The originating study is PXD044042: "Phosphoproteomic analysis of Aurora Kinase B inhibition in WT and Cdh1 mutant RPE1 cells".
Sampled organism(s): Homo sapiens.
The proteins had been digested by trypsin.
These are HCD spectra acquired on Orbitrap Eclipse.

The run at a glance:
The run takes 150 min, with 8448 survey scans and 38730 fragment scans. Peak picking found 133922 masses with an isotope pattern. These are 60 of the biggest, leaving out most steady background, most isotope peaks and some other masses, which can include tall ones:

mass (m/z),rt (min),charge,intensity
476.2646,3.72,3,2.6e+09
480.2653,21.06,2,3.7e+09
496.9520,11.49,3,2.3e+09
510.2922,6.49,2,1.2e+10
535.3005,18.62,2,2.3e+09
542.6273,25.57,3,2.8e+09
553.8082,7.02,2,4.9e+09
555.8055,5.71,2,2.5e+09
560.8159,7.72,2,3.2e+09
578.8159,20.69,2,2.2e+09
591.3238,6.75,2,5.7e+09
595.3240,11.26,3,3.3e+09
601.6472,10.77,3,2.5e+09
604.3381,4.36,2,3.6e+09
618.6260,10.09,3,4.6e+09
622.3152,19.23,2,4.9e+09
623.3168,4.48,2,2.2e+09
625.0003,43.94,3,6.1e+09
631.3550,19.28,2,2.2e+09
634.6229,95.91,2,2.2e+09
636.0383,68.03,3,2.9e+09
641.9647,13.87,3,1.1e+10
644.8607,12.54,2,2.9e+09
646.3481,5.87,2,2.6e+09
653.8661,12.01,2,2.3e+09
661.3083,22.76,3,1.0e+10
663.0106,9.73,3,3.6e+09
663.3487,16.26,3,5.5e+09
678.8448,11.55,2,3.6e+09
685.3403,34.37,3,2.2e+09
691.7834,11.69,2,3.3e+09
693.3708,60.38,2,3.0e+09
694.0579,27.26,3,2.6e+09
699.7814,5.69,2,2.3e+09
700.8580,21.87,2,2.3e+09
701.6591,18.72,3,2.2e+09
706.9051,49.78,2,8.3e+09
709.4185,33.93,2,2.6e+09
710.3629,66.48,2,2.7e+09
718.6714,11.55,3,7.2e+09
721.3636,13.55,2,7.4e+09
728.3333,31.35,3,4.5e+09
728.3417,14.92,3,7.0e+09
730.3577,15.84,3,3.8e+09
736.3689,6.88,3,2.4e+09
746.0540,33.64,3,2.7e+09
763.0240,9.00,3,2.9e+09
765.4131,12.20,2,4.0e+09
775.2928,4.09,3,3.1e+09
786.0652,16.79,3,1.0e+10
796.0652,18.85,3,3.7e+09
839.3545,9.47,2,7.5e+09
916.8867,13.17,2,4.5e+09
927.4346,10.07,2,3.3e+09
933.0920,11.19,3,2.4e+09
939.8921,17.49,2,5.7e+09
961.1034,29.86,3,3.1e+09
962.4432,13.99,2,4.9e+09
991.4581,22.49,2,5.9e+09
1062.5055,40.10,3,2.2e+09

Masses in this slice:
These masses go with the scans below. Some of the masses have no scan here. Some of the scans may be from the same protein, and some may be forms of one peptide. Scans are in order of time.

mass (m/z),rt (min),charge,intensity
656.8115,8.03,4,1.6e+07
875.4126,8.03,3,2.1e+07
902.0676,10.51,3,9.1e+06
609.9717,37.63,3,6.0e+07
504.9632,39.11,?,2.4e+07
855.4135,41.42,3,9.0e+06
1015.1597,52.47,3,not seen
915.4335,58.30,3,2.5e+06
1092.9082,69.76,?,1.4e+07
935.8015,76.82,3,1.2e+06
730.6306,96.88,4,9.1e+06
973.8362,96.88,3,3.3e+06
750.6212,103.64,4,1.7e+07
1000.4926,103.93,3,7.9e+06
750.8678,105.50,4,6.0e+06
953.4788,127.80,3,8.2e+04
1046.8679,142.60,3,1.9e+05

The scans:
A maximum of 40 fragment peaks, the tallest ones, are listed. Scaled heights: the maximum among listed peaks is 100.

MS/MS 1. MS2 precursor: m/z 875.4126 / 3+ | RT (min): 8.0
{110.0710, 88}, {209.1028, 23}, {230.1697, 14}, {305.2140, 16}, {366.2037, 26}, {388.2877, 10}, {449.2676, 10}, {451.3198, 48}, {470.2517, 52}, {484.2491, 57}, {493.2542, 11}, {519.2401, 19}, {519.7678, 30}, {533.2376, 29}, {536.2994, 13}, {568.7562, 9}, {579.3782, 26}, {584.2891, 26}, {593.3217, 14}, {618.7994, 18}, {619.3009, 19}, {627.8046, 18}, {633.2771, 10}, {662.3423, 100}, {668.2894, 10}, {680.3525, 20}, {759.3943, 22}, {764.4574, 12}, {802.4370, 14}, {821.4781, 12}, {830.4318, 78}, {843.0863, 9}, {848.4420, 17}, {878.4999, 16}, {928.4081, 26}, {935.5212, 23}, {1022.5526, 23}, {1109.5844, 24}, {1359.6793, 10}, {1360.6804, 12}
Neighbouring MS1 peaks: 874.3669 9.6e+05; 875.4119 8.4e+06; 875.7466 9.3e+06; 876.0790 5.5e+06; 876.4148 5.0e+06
Peptide call: (tmtpro)-GSSGS(ph)PAHAESYSSGGGGQQK(tmtpro) [0.99]
Assigned peaks:
{110.0710, 88} [imm H], {209.1028, 23} [internal-AH], {230.1697, 14} [?], {305.2140, 16} [tag ion], {366.2037, 26} [?], {388.2877, 10} [?], {449.2676, 10} [b2], {451.3198, 48} [y1], {470.2517, 52} [?], {484.2491, 57} [b8-H3PO4(2+)], {493.2542, 11} [?], {519.2401, 19} [?], {519.7678, 30} [b9-H3PO4(2+)], {533.2376, 29} [b8(2+)], {536.2994, 13} [b3], {568.7562, 9} [b9(2+)], {579.3782, 26} [y2], {584.2891, 26} [b10-H3PO4(2+)], {593.3217, 14} [b4], {618.7994, 18} [?], {619.3009, 19} [?], {627.8046, 18} [b11-H3PO4(2+)], {633.2771, 10} [b10(2+)], {662.3423, 100} [b5-H3PO4], {668.2894, 10} [?], {680.3525, 20} [?], {759.3943, 22} [b6-H3PO4], {764.4574, 12} [y4], {802.4370, 14} [?], {821.4781, 12} [y5], {830.4318, 78} [b7-H3PO4], {843.0863, 9} [?], {848.4420, 17} [?], {878.4999, 16} [y6], {928.4081, 26} [b7], {935.5212, 23} [y7], {1022.5526, 23} [y8], {1109.5844, 24} [y9], {1359.6793, 10} [y11], {1360.6804, 12} [y11+i]

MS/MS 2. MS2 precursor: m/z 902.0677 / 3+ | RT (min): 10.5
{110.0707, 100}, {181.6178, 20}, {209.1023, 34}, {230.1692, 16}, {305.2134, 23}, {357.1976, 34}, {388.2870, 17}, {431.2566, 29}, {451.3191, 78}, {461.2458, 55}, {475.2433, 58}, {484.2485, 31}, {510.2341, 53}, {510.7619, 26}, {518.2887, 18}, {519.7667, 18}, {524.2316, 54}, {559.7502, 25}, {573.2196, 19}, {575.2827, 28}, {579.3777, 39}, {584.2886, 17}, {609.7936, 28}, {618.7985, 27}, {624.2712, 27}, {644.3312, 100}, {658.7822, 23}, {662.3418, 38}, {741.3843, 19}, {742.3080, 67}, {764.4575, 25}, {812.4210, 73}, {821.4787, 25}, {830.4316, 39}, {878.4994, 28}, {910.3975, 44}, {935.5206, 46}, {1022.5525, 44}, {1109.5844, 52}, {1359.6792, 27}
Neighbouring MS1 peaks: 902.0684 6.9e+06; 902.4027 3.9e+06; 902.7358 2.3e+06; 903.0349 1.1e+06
Against scan 1, this peptide measures about 79.97 Da heavier. Recurring here: that scan's y2, y4, y5, y6, y7, y8, y9 and y11. Shifted by that mass, divided by the ion's charge: that scan's b8(2+) to 573.2196.
Peptide call: (tmtpro)-GS(ph)SGS(ph)PAHAESYSSGGGGQQK(tmtpro) [0.80]; alternatively (tmtpro)-GSS(ph)GS(ph)PAHAESYSSGGGGQQK(tmtpro) [0.15]
Localization is not certain.
Assigned peaks, assuming the first:
{110.0707, 100} [imm H], {181.6178, 20} [?], {209.1023, 34} [internal-AH], {230.1692, 16} [?], {305.2134, 23} [tag ion], {357.1976, 34} [?], {388.2870, 17} [?], {431.2566, 29} [b2-H3PO4], {451.3191, 78} [y1], {461.2458, 55} [?], {475.2433, 58} [?], {484.2485, 31} [?], {510.2341, 53} [?], {510.7619, 26} [?], {518.2887, 18} [b3-H3PO4], {519.7667, 18} [?], {524.2316, 54} [b8-H3PO4(2+)], {559.7502, 25} [b9-H3PO4(2+)], {573.2196, 19} [b8(2+)], {575.2827, 28} [?], {579.3777, 39} [y2], {584.2886, 17} [?], {609.7936, 28} [?], {618.7985, 27} [?], {624.2712, 27} [b10-H3PO4(2+)], {644.3312, 100} [?], {658.7822, 23} [?], {662.3418, 38} [?], {741.3843, 19} [?], {742.3080, 67} [b5-H3PO4], {764.4575, 25} [y4], {812.4210, 73} [?], {821.4787, 25} [y5], {830.4316, 39} [?], {878.4994, 28} [y6], {910.3975, 44} [b7-H3PO4], {935.5206, 46} [y7], {1022.5525, 44} [y8], {1109.5844, 52} [y9], {1359.6792, 27} [y11]

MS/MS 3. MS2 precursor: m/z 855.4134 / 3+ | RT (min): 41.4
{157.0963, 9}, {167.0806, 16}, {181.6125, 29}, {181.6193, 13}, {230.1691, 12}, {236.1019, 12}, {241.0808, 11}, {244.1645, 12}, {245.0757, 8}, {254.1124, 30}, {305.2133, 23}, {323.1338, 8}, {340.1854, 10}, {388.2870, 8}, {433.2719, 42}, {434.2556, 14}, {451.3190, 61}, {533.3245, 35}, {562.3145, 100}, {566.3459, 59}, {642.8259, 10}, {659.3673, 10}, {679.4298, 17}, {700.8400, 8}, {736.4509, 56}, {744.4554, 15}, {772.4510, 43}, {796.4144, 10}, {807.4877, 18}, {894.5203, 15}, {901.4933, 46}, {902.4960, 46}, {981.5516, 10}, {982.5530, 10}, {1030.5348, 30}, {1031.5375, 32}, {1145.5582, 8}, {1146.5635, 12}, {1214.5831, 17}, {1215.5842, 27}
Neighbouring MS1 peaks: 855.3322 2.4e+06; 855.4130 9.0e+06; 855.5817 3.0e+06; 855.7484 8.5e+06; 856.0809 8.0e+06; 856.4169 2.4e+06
Peptide call: (tmtpro)-QEPLEEDS(ph)PSSSSAGLDK(tmtpro) [0.75]; alternatively (tmtpro)-QEPLEEDSPS(ph)SSSAGLDK(tmtpro) [0.10]; alternatively (tmtpro)-QEPLEEDSPSS(ph)SSAGLDK(tmtpro) [0.10]
Localization is not certain.
Assigned peaks, assuming the first:
{157.0963, 9} [?], {167.0806, 16} [?], {181.6125, 29} [?], {181.6193, 13} [?], {230.1691, 12} [?], {236.1019, 12} [?], {241.0808, 11} [?], {244.1645, 12} [?], {245.0757, 8} [internal-ED], {254.1124, 30} [?], {305.2133, 23} [tag ion], {323.1338, 8} [?], {340.1854, 10} [internal-EPL], {388.2870, 8} [?], {433.2719, 42} [b1], {434.2556, 14} [?], {451.3190, 61} [y1], {533.3245, 35} [?], {562.3145, 100} [b2], {566.3459, 59} [y2], {642.8259, 10} [?], {659.3673, 10} [b3], {679.4298, 17} [y3], {700.8400, 8} [?], {736.4509, 56} [y4], {744.4554, 15} [a4], {772.4510, 43} [b4], {796.4144, 10} [?], {807.4877, 18} [y5], {894.5203, 15} [y6], {901.4933, 46} [b5], {902.4960, 46} [b5+i], {981.5516, 10} [y7], {982.5530, 10} [y7+i], {1030.5348, 30} [b6], {1031.5375, 32} [b6+i], {1145.5582, 8} [b7], {1146.5635, 12} [b7+i], {1214.5831, 17} [b8-H3PO4], {1215.5842, 27} [?]

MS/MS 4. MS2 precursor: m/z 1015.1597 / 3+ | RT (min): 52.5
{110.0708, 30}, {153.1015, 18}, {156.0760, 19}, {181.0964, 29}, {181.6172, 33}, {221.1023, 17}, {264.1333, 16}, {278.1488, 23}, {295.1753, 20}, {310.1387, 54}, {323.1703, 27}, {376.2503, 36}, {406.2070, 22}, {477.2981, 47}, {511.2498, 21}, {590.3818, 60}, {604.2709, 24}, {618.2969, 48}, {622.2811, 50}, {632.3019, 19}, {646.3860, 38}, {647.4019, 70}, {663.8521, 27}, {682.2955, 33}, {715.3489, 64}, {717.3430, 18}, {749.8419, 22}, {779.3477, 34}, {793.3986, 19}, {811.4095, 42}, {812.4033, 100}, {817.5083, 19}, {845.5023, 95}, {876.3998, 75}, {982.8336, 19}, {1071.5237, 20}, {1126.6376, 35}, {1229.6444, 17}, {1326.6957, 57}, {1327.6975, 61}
Peptide call: (tmtpro)-GSTSSSPYVAASHT(ph)PPINGSDSILGTR [0.30]; alternatively (tmtpro)-GSTSSSPYVAAS(ph)HTPPINGSDSILGTR [0.25]
Localization is not certain.
Assigned peaks, assuming the first:
{110.0708, 30} [imm H], {153.1015, 18} [?], {156.0760, 19} [?], {181.0964, 29} [?], {181.6172, 33} [?], {221.1023, 17} [?], {264.1333, 16} [?], {278.1488, 23} [?], {295.1753, 20} [?], {310.1387, 54} [?], {323.1703, 27} [?], {376.2503, 36} [?], {406.2070, 22} [?], {477.2981, 47} [?], {511.2498, 21} [?], {590.3818, 60} [?], {604.2709, 24} [?], {618.2969, 48} [?], {622.2811, 50} [?], {632.3019, 19} [?], {646.3860, 38} [y6], {647.4019, 70} [?], {663.8521, 27} [y13(2+)], {682.2955, 33} [?], {715.3489, 64} [?], {717.3430, 18} [?], {749.8419, 22} [?], {779.3477, 34} [?], {793.3986, 19} [b6-H2O], {811.4095, 42} [b6], {812.4033, 100} [?], {817.5083, 19} [?], {845.5023, 95} [?], {876.3998, 75} [?], {982.8336, 19} [?], {1071.5237, 20} [b8], {1126.6376, 35} [?], {1229.6444, 17} [y12], {1326.6957, 57} [y13], {1327.6975, 61} [y13+i]

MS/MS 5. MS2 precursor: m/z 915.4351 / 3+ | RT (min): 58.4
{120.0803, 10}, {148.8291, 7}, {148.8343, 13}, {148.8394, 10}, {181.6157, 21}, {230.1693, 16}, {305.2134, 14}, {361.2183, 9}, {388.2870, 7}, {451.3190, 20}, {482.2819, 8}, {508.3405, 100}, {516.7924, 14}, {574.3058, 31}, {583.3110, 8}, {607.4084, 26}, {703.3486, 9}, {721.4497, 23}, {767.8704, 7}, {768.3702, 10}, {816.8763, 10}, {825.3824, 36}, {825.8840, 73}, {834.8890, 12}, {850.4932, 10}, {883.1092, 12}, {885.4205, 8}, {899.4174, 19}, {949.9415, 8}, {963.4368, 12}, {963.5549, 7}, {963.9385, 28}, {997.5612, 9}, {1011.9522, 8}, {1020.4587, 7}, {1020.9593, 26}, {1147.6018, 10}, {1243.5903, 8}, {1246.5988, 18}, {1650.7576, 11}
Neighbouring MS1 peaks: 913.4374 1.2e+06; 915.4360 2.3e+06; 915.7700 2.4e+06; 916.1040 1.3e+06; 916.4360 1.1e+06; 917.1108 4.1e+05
Peptide call: (tmtpro)-PYRIES(ph)DEEEDFENVGK(tmtpro) [0.99]
Assigned peaks:
{120.0803, 10} [imm F], {148.8291, 7} [?], {148.8343, 13} [?], {148.8394, 10} [?], {181.6157, 21} [?], {230.1693, 16} [?], {305.2134, 14} [tag ion], {361.2183, 9} [b3(2+)], {388.2870, 7} [?], {451.3190, 20} [y1], {482.2819, 8} [b5(2+)], {508.3405, 100} [y2], {516.7924, 14} [b6-H3PO4(2+)], {574.3058, 31} [b7-H3PO4(2+)], {583.3110, 8} [?], {607.4084, 26} [y3], {703.3486, 9} [b9-H3PO4(2+)], {721.4497, 23} [y4], {767.8704, 7} [b10-H3PO4(2+)], {768.3702, 10} [b10-H3PO4(2+)+i], {816.8763, 10} [?], {825.3824, 36} [b11-H3PO4(2+)], {825.8840, 73} [?], {834.8890, 12} [?], {850.4932, 10} [y5], {883.1092, 12} [?], {885.4205, 8} [?], {899.4174, 19} [?], {949.9415, 8} [?], {963.4368, 12} [b13-H3PO4(2+)], {963.5549, 7} [b5], {963.9385, 28} [?], {997.5612, 9} [y6], {1011.9522, 8} [?], {1020.4587, 7} [b14-H3PO4(2+)], {1020.9593, 26} [?], {1147.6018, 10} [b7-H3PO4], {1243.5903, 8} [?], {1246.5988, 18} [?], {1650.7576, 11} [?]

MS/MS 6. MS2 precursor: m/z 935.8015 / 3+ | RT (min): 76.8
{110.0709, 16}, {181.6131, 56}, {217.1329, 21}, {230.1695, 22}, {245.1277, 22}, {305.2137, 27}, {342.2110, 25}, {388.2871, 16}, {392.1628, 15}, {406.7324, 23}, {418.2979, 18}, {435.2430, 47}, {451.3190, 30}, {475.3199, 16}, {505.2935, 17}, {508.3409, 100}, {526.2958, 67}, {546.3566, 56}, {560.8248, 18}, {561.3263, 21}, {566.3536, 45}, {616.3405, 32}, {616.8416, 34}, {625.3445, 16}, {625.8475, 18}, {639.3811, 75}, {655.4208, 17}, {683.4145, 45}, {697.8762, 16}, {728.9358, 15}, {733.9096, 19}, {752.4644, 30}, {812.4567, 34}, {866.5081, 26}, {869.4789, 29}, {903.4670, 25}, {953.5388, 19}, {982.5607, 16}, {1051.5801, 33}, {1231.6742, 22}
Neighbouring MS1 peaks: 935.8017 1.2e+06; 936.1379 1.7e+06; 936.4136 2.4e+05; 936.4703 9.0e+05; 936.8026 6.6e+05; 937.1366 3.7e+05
Peptide call: (tmtpro)-LGAHEGLS(ph)PTPFM(ox)NSNLMGK(tmtpro) [0.98]
Assigned peaks:
{110.0709, 16} [imm H], {181.6131, 56} [?], {217.1329, 21} [internal-PF-CO], {230.1695, 22} [?], {245.1277, 22} [internal-PF], {305.2137, 27} [tag ion], {342.2110, 25} [b4(2+)], {388.2871, 16} [?], {392.1628, 15} [internal-PFM(ox)], {406.7324, 23} [b5(2+)], {418.2979, 18} [b1], {435.2430, 47} [b6(2+)], {451.3190, 30} [y1], {475.3199, 16} [b2], {505.2935, 17} [?], {508.3409, 100} [y2], {526.2958, 67} [b8-H3PO4(2+)], {546.3566, 56} [b3], {560.8248, 18} [?], {561.3263, 21} [?], {566.3536, 45} [?], {616.3405, 32} [?], {616.8416, 34} [?], {625.3445, 16} [b10-H3PO4(2+)], {625.8475, 18} [b10-H3PO4(2+)+i], {639.3811, 75} [y3], {655.4208, 17} [a4], {683.4145, 45} [b4], {697.8762, 16} [?], {728.9358, 15} [?], {733.9096, 19} [?], {752.4644, 30} [y4], {812.4567, 34} [b5], {866.5081, 26} [y5], {869.4789, 29} [b6], {903.4670, 25} [?], {953.5388, 19} [y6], {982.5607, 16} [b7], {1051.5801, 33} [b8-H3PO4], {1231.6742, 22} [?]

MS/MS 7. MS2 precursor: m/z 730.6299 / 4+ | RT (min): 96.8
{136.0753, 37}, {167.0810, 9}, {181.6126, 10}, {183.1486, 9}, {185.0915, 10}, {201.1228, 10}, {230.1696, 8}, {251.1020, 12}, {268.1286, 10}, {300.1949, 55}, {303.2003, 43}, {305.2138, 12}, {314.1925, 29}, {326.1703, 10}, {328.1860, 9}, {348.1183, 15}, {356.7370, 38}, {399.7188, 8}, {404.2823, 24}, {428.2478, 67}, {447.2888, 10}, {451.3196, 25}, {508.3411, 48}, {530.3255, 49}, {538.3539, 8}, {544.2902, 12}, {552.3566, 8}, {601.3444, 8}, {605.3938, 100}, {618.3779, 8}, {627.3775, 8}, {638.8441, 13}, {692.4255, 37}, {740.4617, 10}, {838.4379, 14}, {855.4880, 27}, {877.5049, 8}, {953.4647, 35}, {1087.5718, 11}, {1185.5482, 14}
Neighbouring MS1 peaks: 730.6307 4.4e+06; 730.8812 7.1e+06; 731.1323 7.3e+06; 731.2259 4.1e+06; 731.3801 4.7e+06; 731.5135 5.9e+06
Peptide call: (tmtpro)-VGS(ph)PLDYSLVDLPSTNGQSPGK(tmtpro) [0.99]
Assigned peaks:
{136.0753, 37} [imm Y], {167.0810, 9} [internal-PS-H2O], {181.6126, 10} [?], {183.1486, 9} [?], {185.0915, 10} [internal-PS], {201.1228, 10} [internal-SL], {230.1696, 8} [?], {251.1020, 12} [internal-YS], {268.1286, 10} [?], {300.1949, 55} [?], {303.2003, 43} [y3(2+)], {305.2138, 12} [tag ion], {314.1925, 29} [?], {326.1703, 10} [internal-PLD], {328.1860, 9} [internal-LVD], {348.1183, 15} [?], {356.7370, 38} [?], {399.7188, 8} [?], {404.2823, 24} [b1], {428.2478, 67} [?], {447.2888, 10} [?], {451.3196, 25} [y1], {508.3411, 48} [y2], {530.3255, 49} [b3-H3PO4], {538.3539, 8} [?], {544.2902, 12} [?], {552.3566, 8} [?], {601.3444, 8} [?], {605.3938, 100} [y3], {618.3779, 8} [?], {627.3775, 8} [b4-H3PO4], {638.8441, 13} [y10(2+)], {692.4255, 37} [y4], {740.4617, 10} [b5-H3PO4], {838.4379, 14} [b5], {855.4880, 27} [b6-H3PO4], {877.5049, 8} [y6], {953.4647, 35} [b6], {1087.5718, 11} [?], {1185.5482, 14} [b8-H2O]

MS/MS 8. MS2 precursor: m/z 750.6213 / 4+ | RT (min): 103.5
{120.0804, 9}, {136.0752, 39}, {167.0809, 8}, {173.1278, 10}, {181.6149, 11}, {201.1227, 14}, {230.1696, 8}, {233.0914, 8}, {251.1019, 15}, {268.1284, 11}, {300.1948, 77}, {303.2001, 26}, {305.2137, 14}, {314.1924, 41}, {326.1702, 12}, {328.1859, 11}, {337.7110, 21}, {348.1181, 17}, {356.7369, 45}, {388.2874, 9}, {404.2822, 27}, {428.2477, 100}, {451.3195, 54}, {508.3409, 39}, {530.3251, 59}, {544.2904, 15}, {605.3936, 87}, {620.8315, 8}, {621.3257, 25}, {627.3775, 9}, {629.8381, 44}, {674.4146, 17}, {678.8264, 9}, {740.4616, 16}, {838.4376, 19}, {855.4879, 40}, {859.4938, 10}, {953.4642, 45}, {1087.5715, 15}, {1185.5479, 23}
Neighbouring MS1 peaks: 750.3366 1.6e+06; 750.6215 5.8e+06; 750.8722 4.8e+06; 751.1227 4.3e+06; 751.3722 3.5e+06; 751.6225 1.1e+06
Relative to scan 7, the neutral mass is about 79.97 Da heavier. Recurring here: that scan's b1, b5, b6, y1, y2, y3 and y3(2+). Shifted by that mass, divided by the ion's charge: scan 7's y10(2+) to 678.8264.
Peptide call: (tmtpro)-VGS(ph)PLDYSLVDLPSTNGQS(ph)PGK(tmtpro) [0.99]
Assigned peaks:
{120.0804, 9} [?], {136.0752, 39} [imm Y], {167.0809, 8} [?], {173.1278, 10} [internal-SL-CO], {181.6149, 11} [?], {201.1227, 14} [internal-SL], {230.1696, 8} [?], {233.0914, 8} [internal-YS-H2O], {251.1019, 15} [internal-YS], {268.1284, 11} [?], {300.1948, 77} [?], {303.2001, 26} [y3(2+)], {305.2137, 14} [tag ion], {314.1924, 41} [?], {326.1702, 12} [internal-PLD], {328.1859, 11} [internal-LVD], {337.7110, 21} [y4-H3PO4(2+)], {348.1181, 17} [?], {356.7369, 45} [?], {388.2874, 9} [?], {404.2822, 27} [b1], {428.2477, 100} [?], {451.3195, 54} [y1], {508.3409, 39} [y2], {530.3251, 59} [b3-H3PO4], {544.2904, 15} [?], {605.3936, 87} [y3], {620.8315, 8} [?], {621.3257, 25} [?], {627.3775, 9} [b4-H3PO4], {629.8381, 44} [y10-H3PO4(2+)], {674.4146, 17} [y4-H3PO4], {678.8264, 9} [y10(2+)], {740.4616, 16} [b5-H3PO4], {838.4376, 19} [b5], {855.4879, 40} [b6-H3PO4], {859.4938, 10} [y6-H3PO4], {953.4642, 45} [b6], {1087.5715, 15} [?], {1185.5479, 23} [b8-H2O]

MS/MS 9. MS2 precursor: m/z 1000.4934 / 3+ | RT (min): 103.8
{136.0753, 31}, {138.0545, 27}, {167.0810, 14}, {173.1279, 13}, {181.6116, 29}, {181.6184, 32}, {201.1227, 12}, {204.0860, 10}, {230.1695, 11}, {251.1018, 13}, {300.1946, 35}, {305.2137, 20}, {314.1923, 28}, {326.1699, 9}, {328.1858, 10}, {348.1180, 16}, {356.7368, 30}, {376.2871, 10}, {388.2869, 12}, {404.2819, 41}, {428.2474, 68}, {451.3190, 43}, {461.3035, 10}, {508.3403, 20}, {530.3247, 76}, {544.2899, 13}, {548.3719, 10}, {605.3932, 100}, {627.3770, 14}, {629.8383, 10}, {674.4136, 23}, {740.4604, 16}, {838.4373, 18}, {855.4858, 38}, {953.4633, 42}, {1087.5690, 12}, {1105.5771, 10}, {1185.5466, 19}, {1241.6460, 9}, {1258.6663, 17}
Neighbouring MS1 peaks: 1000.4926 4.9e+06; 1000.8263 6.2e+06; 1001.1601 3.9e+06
Same neutral mass as scan 8, in a different charge state and at about the same time. Shared peaks include that scan's b1, b5, b6, y1, y2 and y3.
Peptide call: (tmtpro)-VGS(ph)PLDYSLVDLPSTNGQS(ph)PGK(tmtpro) [0.98]
Assigned peaks:
{136.0753, 31} [imm Y], {138.0545, 27} [?], {167.0810, 14} [?], {173.1279, 13} [internal-SL-CO], {181.6116, 29} [?], {181.6184, 32} [?], {201.1227, 12} [internal-SL], {204.0860, 10} [?], {230.1695, 11} [?], {251.1018, 13} [internal-YS], {300.1946, 35} [?], {305.2137, 20} [tag ion], {314.1923, 28} [?], {326.1699, 9} [internal-PLD], {328.1858, 10} [internal-LVD], {348.1180, 16} [?], {356.7368, 30} [?], {376.2871, 10} [a1], {388.2869, 12} [?], {404.2819, 41} [b1], {428.2474, 68} [?], {451.3190, 43} [y1], {461.3035, 10} [b2], {508.3403, 20} [y2], {530.3247, 76} [b3-H3PO4], {544.2899, 13} [?], {548.3719, 10} [?], {605.3932, 100} [y3], {627.3770, 14} [b4-H3PO4], {629.8383, 10} [y10-H3PO4(2+)], {674.4136, 23} [y4-H3PO4], {740.4604, 16} [b5-H3PO4], {838.4373, 18} [b5], {855.4858, 38} [b6-H3PO4], {953.4633, 42} [b6], {1087.5690, 12} [?], {1105.5771, 10} [b8-H3PO4], {1185.5466, 19} [b8-H2O], {1241.6460, 9} [?], {1258.6663, 17} [y10-H3PO4]

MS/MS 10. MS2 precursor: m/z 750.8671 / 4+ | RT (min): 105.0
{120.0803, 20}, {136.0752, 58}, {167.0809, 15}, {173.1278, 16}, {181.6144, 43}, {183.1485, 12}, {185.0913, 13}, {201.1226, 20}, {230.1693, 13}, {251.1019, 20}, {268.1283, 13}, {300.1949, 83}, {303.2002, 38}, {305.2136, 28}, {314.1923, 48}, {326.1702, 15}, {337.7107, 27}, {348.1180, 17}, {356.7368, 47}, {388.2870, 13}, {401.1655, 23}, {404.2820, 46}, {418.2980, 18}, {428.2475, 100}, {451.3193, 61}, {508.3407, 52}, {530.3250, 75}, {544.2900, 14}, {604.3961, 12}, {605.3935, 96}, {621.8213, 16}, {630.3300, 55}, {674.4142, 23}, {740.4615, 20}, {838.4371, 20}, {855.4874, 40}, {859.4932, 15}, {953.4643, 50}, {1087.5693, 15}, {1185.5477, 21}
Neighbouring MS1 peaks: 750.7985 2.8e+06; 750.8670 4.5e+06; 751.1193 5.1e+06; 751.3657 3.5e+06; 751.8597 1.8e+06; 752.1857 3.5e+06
Peptide call: (tmtpro)-VGS(ph)PLDYSLVDLPSTNGQS(ph)PGK(tmtpro) at M+1 [0.55]; alternatively (tmtpro)-VGS(ph)PLDYS(ph)LVDLPSTN(deam)GQSPGK(tmtpro) [0.30]
Assigned peaks, assuming the first:
{120.0803, 20} [?], {136.0752, 58} [imm Y], {167.0809, 15} [internal-PS-H2O], {173.1278, 16} [internal-SL-CO], {181.6144, 43} [?], {183.1485, 12} [?], {185.0913, 13} [internal-PS], {201.1226, 20} [internal-SL], {230.1693, 13} [?], {251.1019, 20} [internal-YS], {268.1283, 13} [?], {300.1949, 83} [?], {303.2002, 38} [y3(2+)], {305.2136, 28} [tag ion], {314.1923, 48} [?], {326.1702, 15} [internal-PLD], {337.7107, 27} [y4-H3PO4(2+)], {348.1180, 17} [?], {356.7368, 47} [?], {388.2870, 13} [?], {401.1655, 23} [?], {404.2820, 46} [b1], {418.2980, 18} [?], {428.2475, 100} [?], {451.3193, 61} [y1], {508.3407, 52} [y2], {530.3250, 75} [b3-H3PO4], {544.2900, 14} [?], {604.3961, 12} [?], {605.3935, 96} [y3], {621.8213, 16} [?], {630.3300, 55} [?], {674.4142, 23} [y4-H3PO4], {740.4615, 20} [b5-H3PO4], {838.4371, 20} [b5], {855.4874, 40} [b6-H3PO4], {859.4932, 15} [y6-H3PO4], {953.4643, 50} [b6], {1087.5693, 15} [?], {1185.5477, 21} [b8-H2O]

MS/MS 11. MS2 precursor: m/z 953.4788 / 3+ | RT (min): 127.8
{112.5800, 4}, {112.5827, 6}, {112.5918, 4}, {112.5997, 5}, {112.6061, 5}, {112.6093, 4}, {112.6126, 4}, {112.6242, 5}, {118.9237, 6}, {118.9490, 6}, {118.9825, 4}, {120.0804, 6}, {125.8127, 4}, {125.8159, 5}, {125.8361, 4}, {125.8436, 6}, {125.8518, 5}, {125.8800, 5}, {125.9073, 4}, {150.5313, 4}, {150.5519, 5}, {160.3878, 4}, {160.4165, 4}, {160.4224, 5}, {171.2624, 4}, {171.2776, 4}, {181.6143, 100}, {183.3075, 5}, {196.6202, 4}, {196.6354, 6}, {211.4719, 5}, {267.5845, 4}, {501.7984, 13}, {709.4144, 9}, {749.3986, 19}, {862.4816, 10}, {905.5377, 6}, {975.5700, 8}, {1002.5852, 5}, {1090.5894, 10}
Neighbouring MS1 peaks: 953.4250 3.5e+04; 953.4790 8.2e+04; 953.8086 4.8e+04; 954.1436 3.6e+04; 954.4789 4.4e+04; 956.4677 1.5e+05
Peptide call: (tmtpro)-ELSDLLDFSAM(ox)FS(ph)PPVNSGK(tmtpro) [0.60]; alternatively (tmtpro)-ELSDLLDFS(ph)AM(ox)FSPPVNSGK(tmtpro) [0.25]
Localization is not certain.
Assigned peaks, assuming the first:
{112.5800, 4} [?], {112.5827, 6} [?], {112.5918, 4} [?], {112.5997, 5} [?], {112.6061, 5} [?], {112.6093, 4} [?], {112.6126, 4} [?], {112.6242, 5} [?], {118.9237, 6} [?], {118.9490, 6} [?], {118.9825, 4} [?], {120.0804, 6} [imm F], {125.8127, 4} [?], {125.8159, 5} [?], {125.8361, 4} [?], {125.8436, 6} [?], {125.8518, 5} [?], {125.8800, 5} [?], {125.9073, 4} [?], {150.5313, 4} [?], {150.5519, 5} [?], {160.3878, 4} [?], {160.4165, 4} [?], {160.4224, 5} [?], {171.2624, 4} [?], {171.2776, 4} [?], {181.6143, 100} [?], {183.3075, 5} [?], {196.6202, 4} [?], {196.6354, 6} [?], {211.4719, 5} [?], {267.5845, 4} [?], {501.7984, 13} [y7(2+)], {709.4144, 9} [y4], {749.3986, 19} [b4], {862.4816, 10} [b5], {905.5377, 6} [y6], {975.5700, 8} [b6], {1002.5852, 5} [y7], {1090.5894, 10} [b7]

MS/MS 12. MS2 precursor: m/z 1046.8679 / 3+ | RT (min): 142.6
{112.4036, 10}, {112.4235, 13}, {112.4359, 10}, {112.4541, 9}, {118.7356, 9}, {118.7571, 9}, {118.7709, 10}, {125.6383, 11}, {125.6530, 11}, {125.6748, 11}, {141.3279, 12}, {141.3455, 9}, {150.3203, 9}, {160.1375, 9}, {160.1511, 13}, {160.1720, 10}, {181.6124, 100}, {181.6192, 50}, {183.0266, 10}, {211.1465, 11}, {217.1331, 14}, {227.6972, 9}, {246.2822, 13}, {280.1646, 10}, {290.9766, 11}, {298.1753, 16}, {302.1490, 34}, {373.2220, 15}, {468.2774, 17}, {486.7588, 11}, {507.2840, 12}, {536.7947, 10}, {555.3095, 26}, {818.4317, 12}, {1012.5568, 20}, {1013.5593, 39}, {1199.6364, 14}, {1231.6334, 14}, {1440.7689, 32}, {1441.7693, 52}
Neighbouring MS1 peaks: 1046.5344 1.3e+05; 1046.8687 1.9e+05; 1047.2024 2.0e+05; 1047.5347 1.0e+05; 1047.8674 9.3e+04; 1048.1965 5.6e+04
Peptide call: none found

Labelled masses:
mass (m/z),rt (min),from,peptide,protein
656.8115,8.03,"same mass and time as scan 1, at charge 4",(tmtpro)-GSSGS(ph)PAHAESYSSGGGGQQK(tmtpro),FOSL2
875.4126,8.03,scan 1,(tmtpro)-GSSGS(ph)PAHAESYSSGGGGQQK(tmtpro),FOSL2
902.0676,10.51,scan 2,(tmtpro)-GS(ph)SGS(ph)PAHAESYSSGGGGQQK(tmtpro) (site uncertain),FOSL2
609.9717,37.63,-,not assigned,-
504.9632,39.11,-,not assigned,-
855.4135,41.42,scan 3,(tmtpro)-QEPLEEDS(ph)PSSSSAGLDK(tmtpro) (site uncertain),FOSL2
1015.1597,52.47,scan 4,(tmtpro)-GSTSSSPYVAASHT(ph)PPINGSDSILGTR (only a guess),"TCF12, if the peptide is right"
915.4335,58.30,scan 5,(tmtpro)-PYRIES(ph)DEEEDFENVGK(tmtpro),RSF1
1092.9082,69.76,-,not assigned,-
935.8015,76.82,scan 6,(tmtpro)-LGAHEGLS(ph)PTPFM(ox)NSNLMGK(tmtpro),TCF12
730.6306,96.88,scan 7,(tmtpro)-VGS(ph)PLDYSLVDLPSTNGQSPGK(tmtpro),RSF1
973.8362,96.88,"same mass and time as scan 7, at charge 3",(tmtpro)-VGS(ph)PLDYSLVDLPSTNGQSPGK(tmtpro),RSF1
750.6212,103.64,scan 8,(tmtpro)-VGS(ph)PLDYSLVDLPSTNGQS(ph)PGK(tmtpro),RSF1
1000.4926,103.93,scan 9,(tmtpro)-VGS(ph)PLDYSLVDLPSTNGQS(ph)PGK(tmtpro),RSF1
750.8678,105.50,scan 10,(tmtpro)-VGS(ph)PLDYSLVDLPSTNGQS(ph)PGK(tmtpro) at M+1 (modification uncertain),RSF1
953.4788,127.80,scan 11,(tmtpro)-ELSDLLDFSAM(ox)FS(ph)PPVNSGK(tmtpro) (site uncertain),TCF12
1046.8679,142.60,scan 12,not assigned,-

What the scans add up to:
- Scans 1, 2 and 3: 2 peptides of Fos-related antigen 2 (FOSL2, P15408). These scans cover residues 15-35 and 223-240 of its 326 residues.
- Scans 5, 7, 8, 9 and 10: 2 peptides of Remodeling and spacing factor 1 (RSF1, Q96T23). These scans cover residues 1340-1378 of its 1441 residues.
- Scans 6 and 11: 2 peptides of Transcription factor 12 (TCF12, Q99081). These scans cover residues 16-35 and 91-110 of its 682 residues. Scan 4 may belong here too.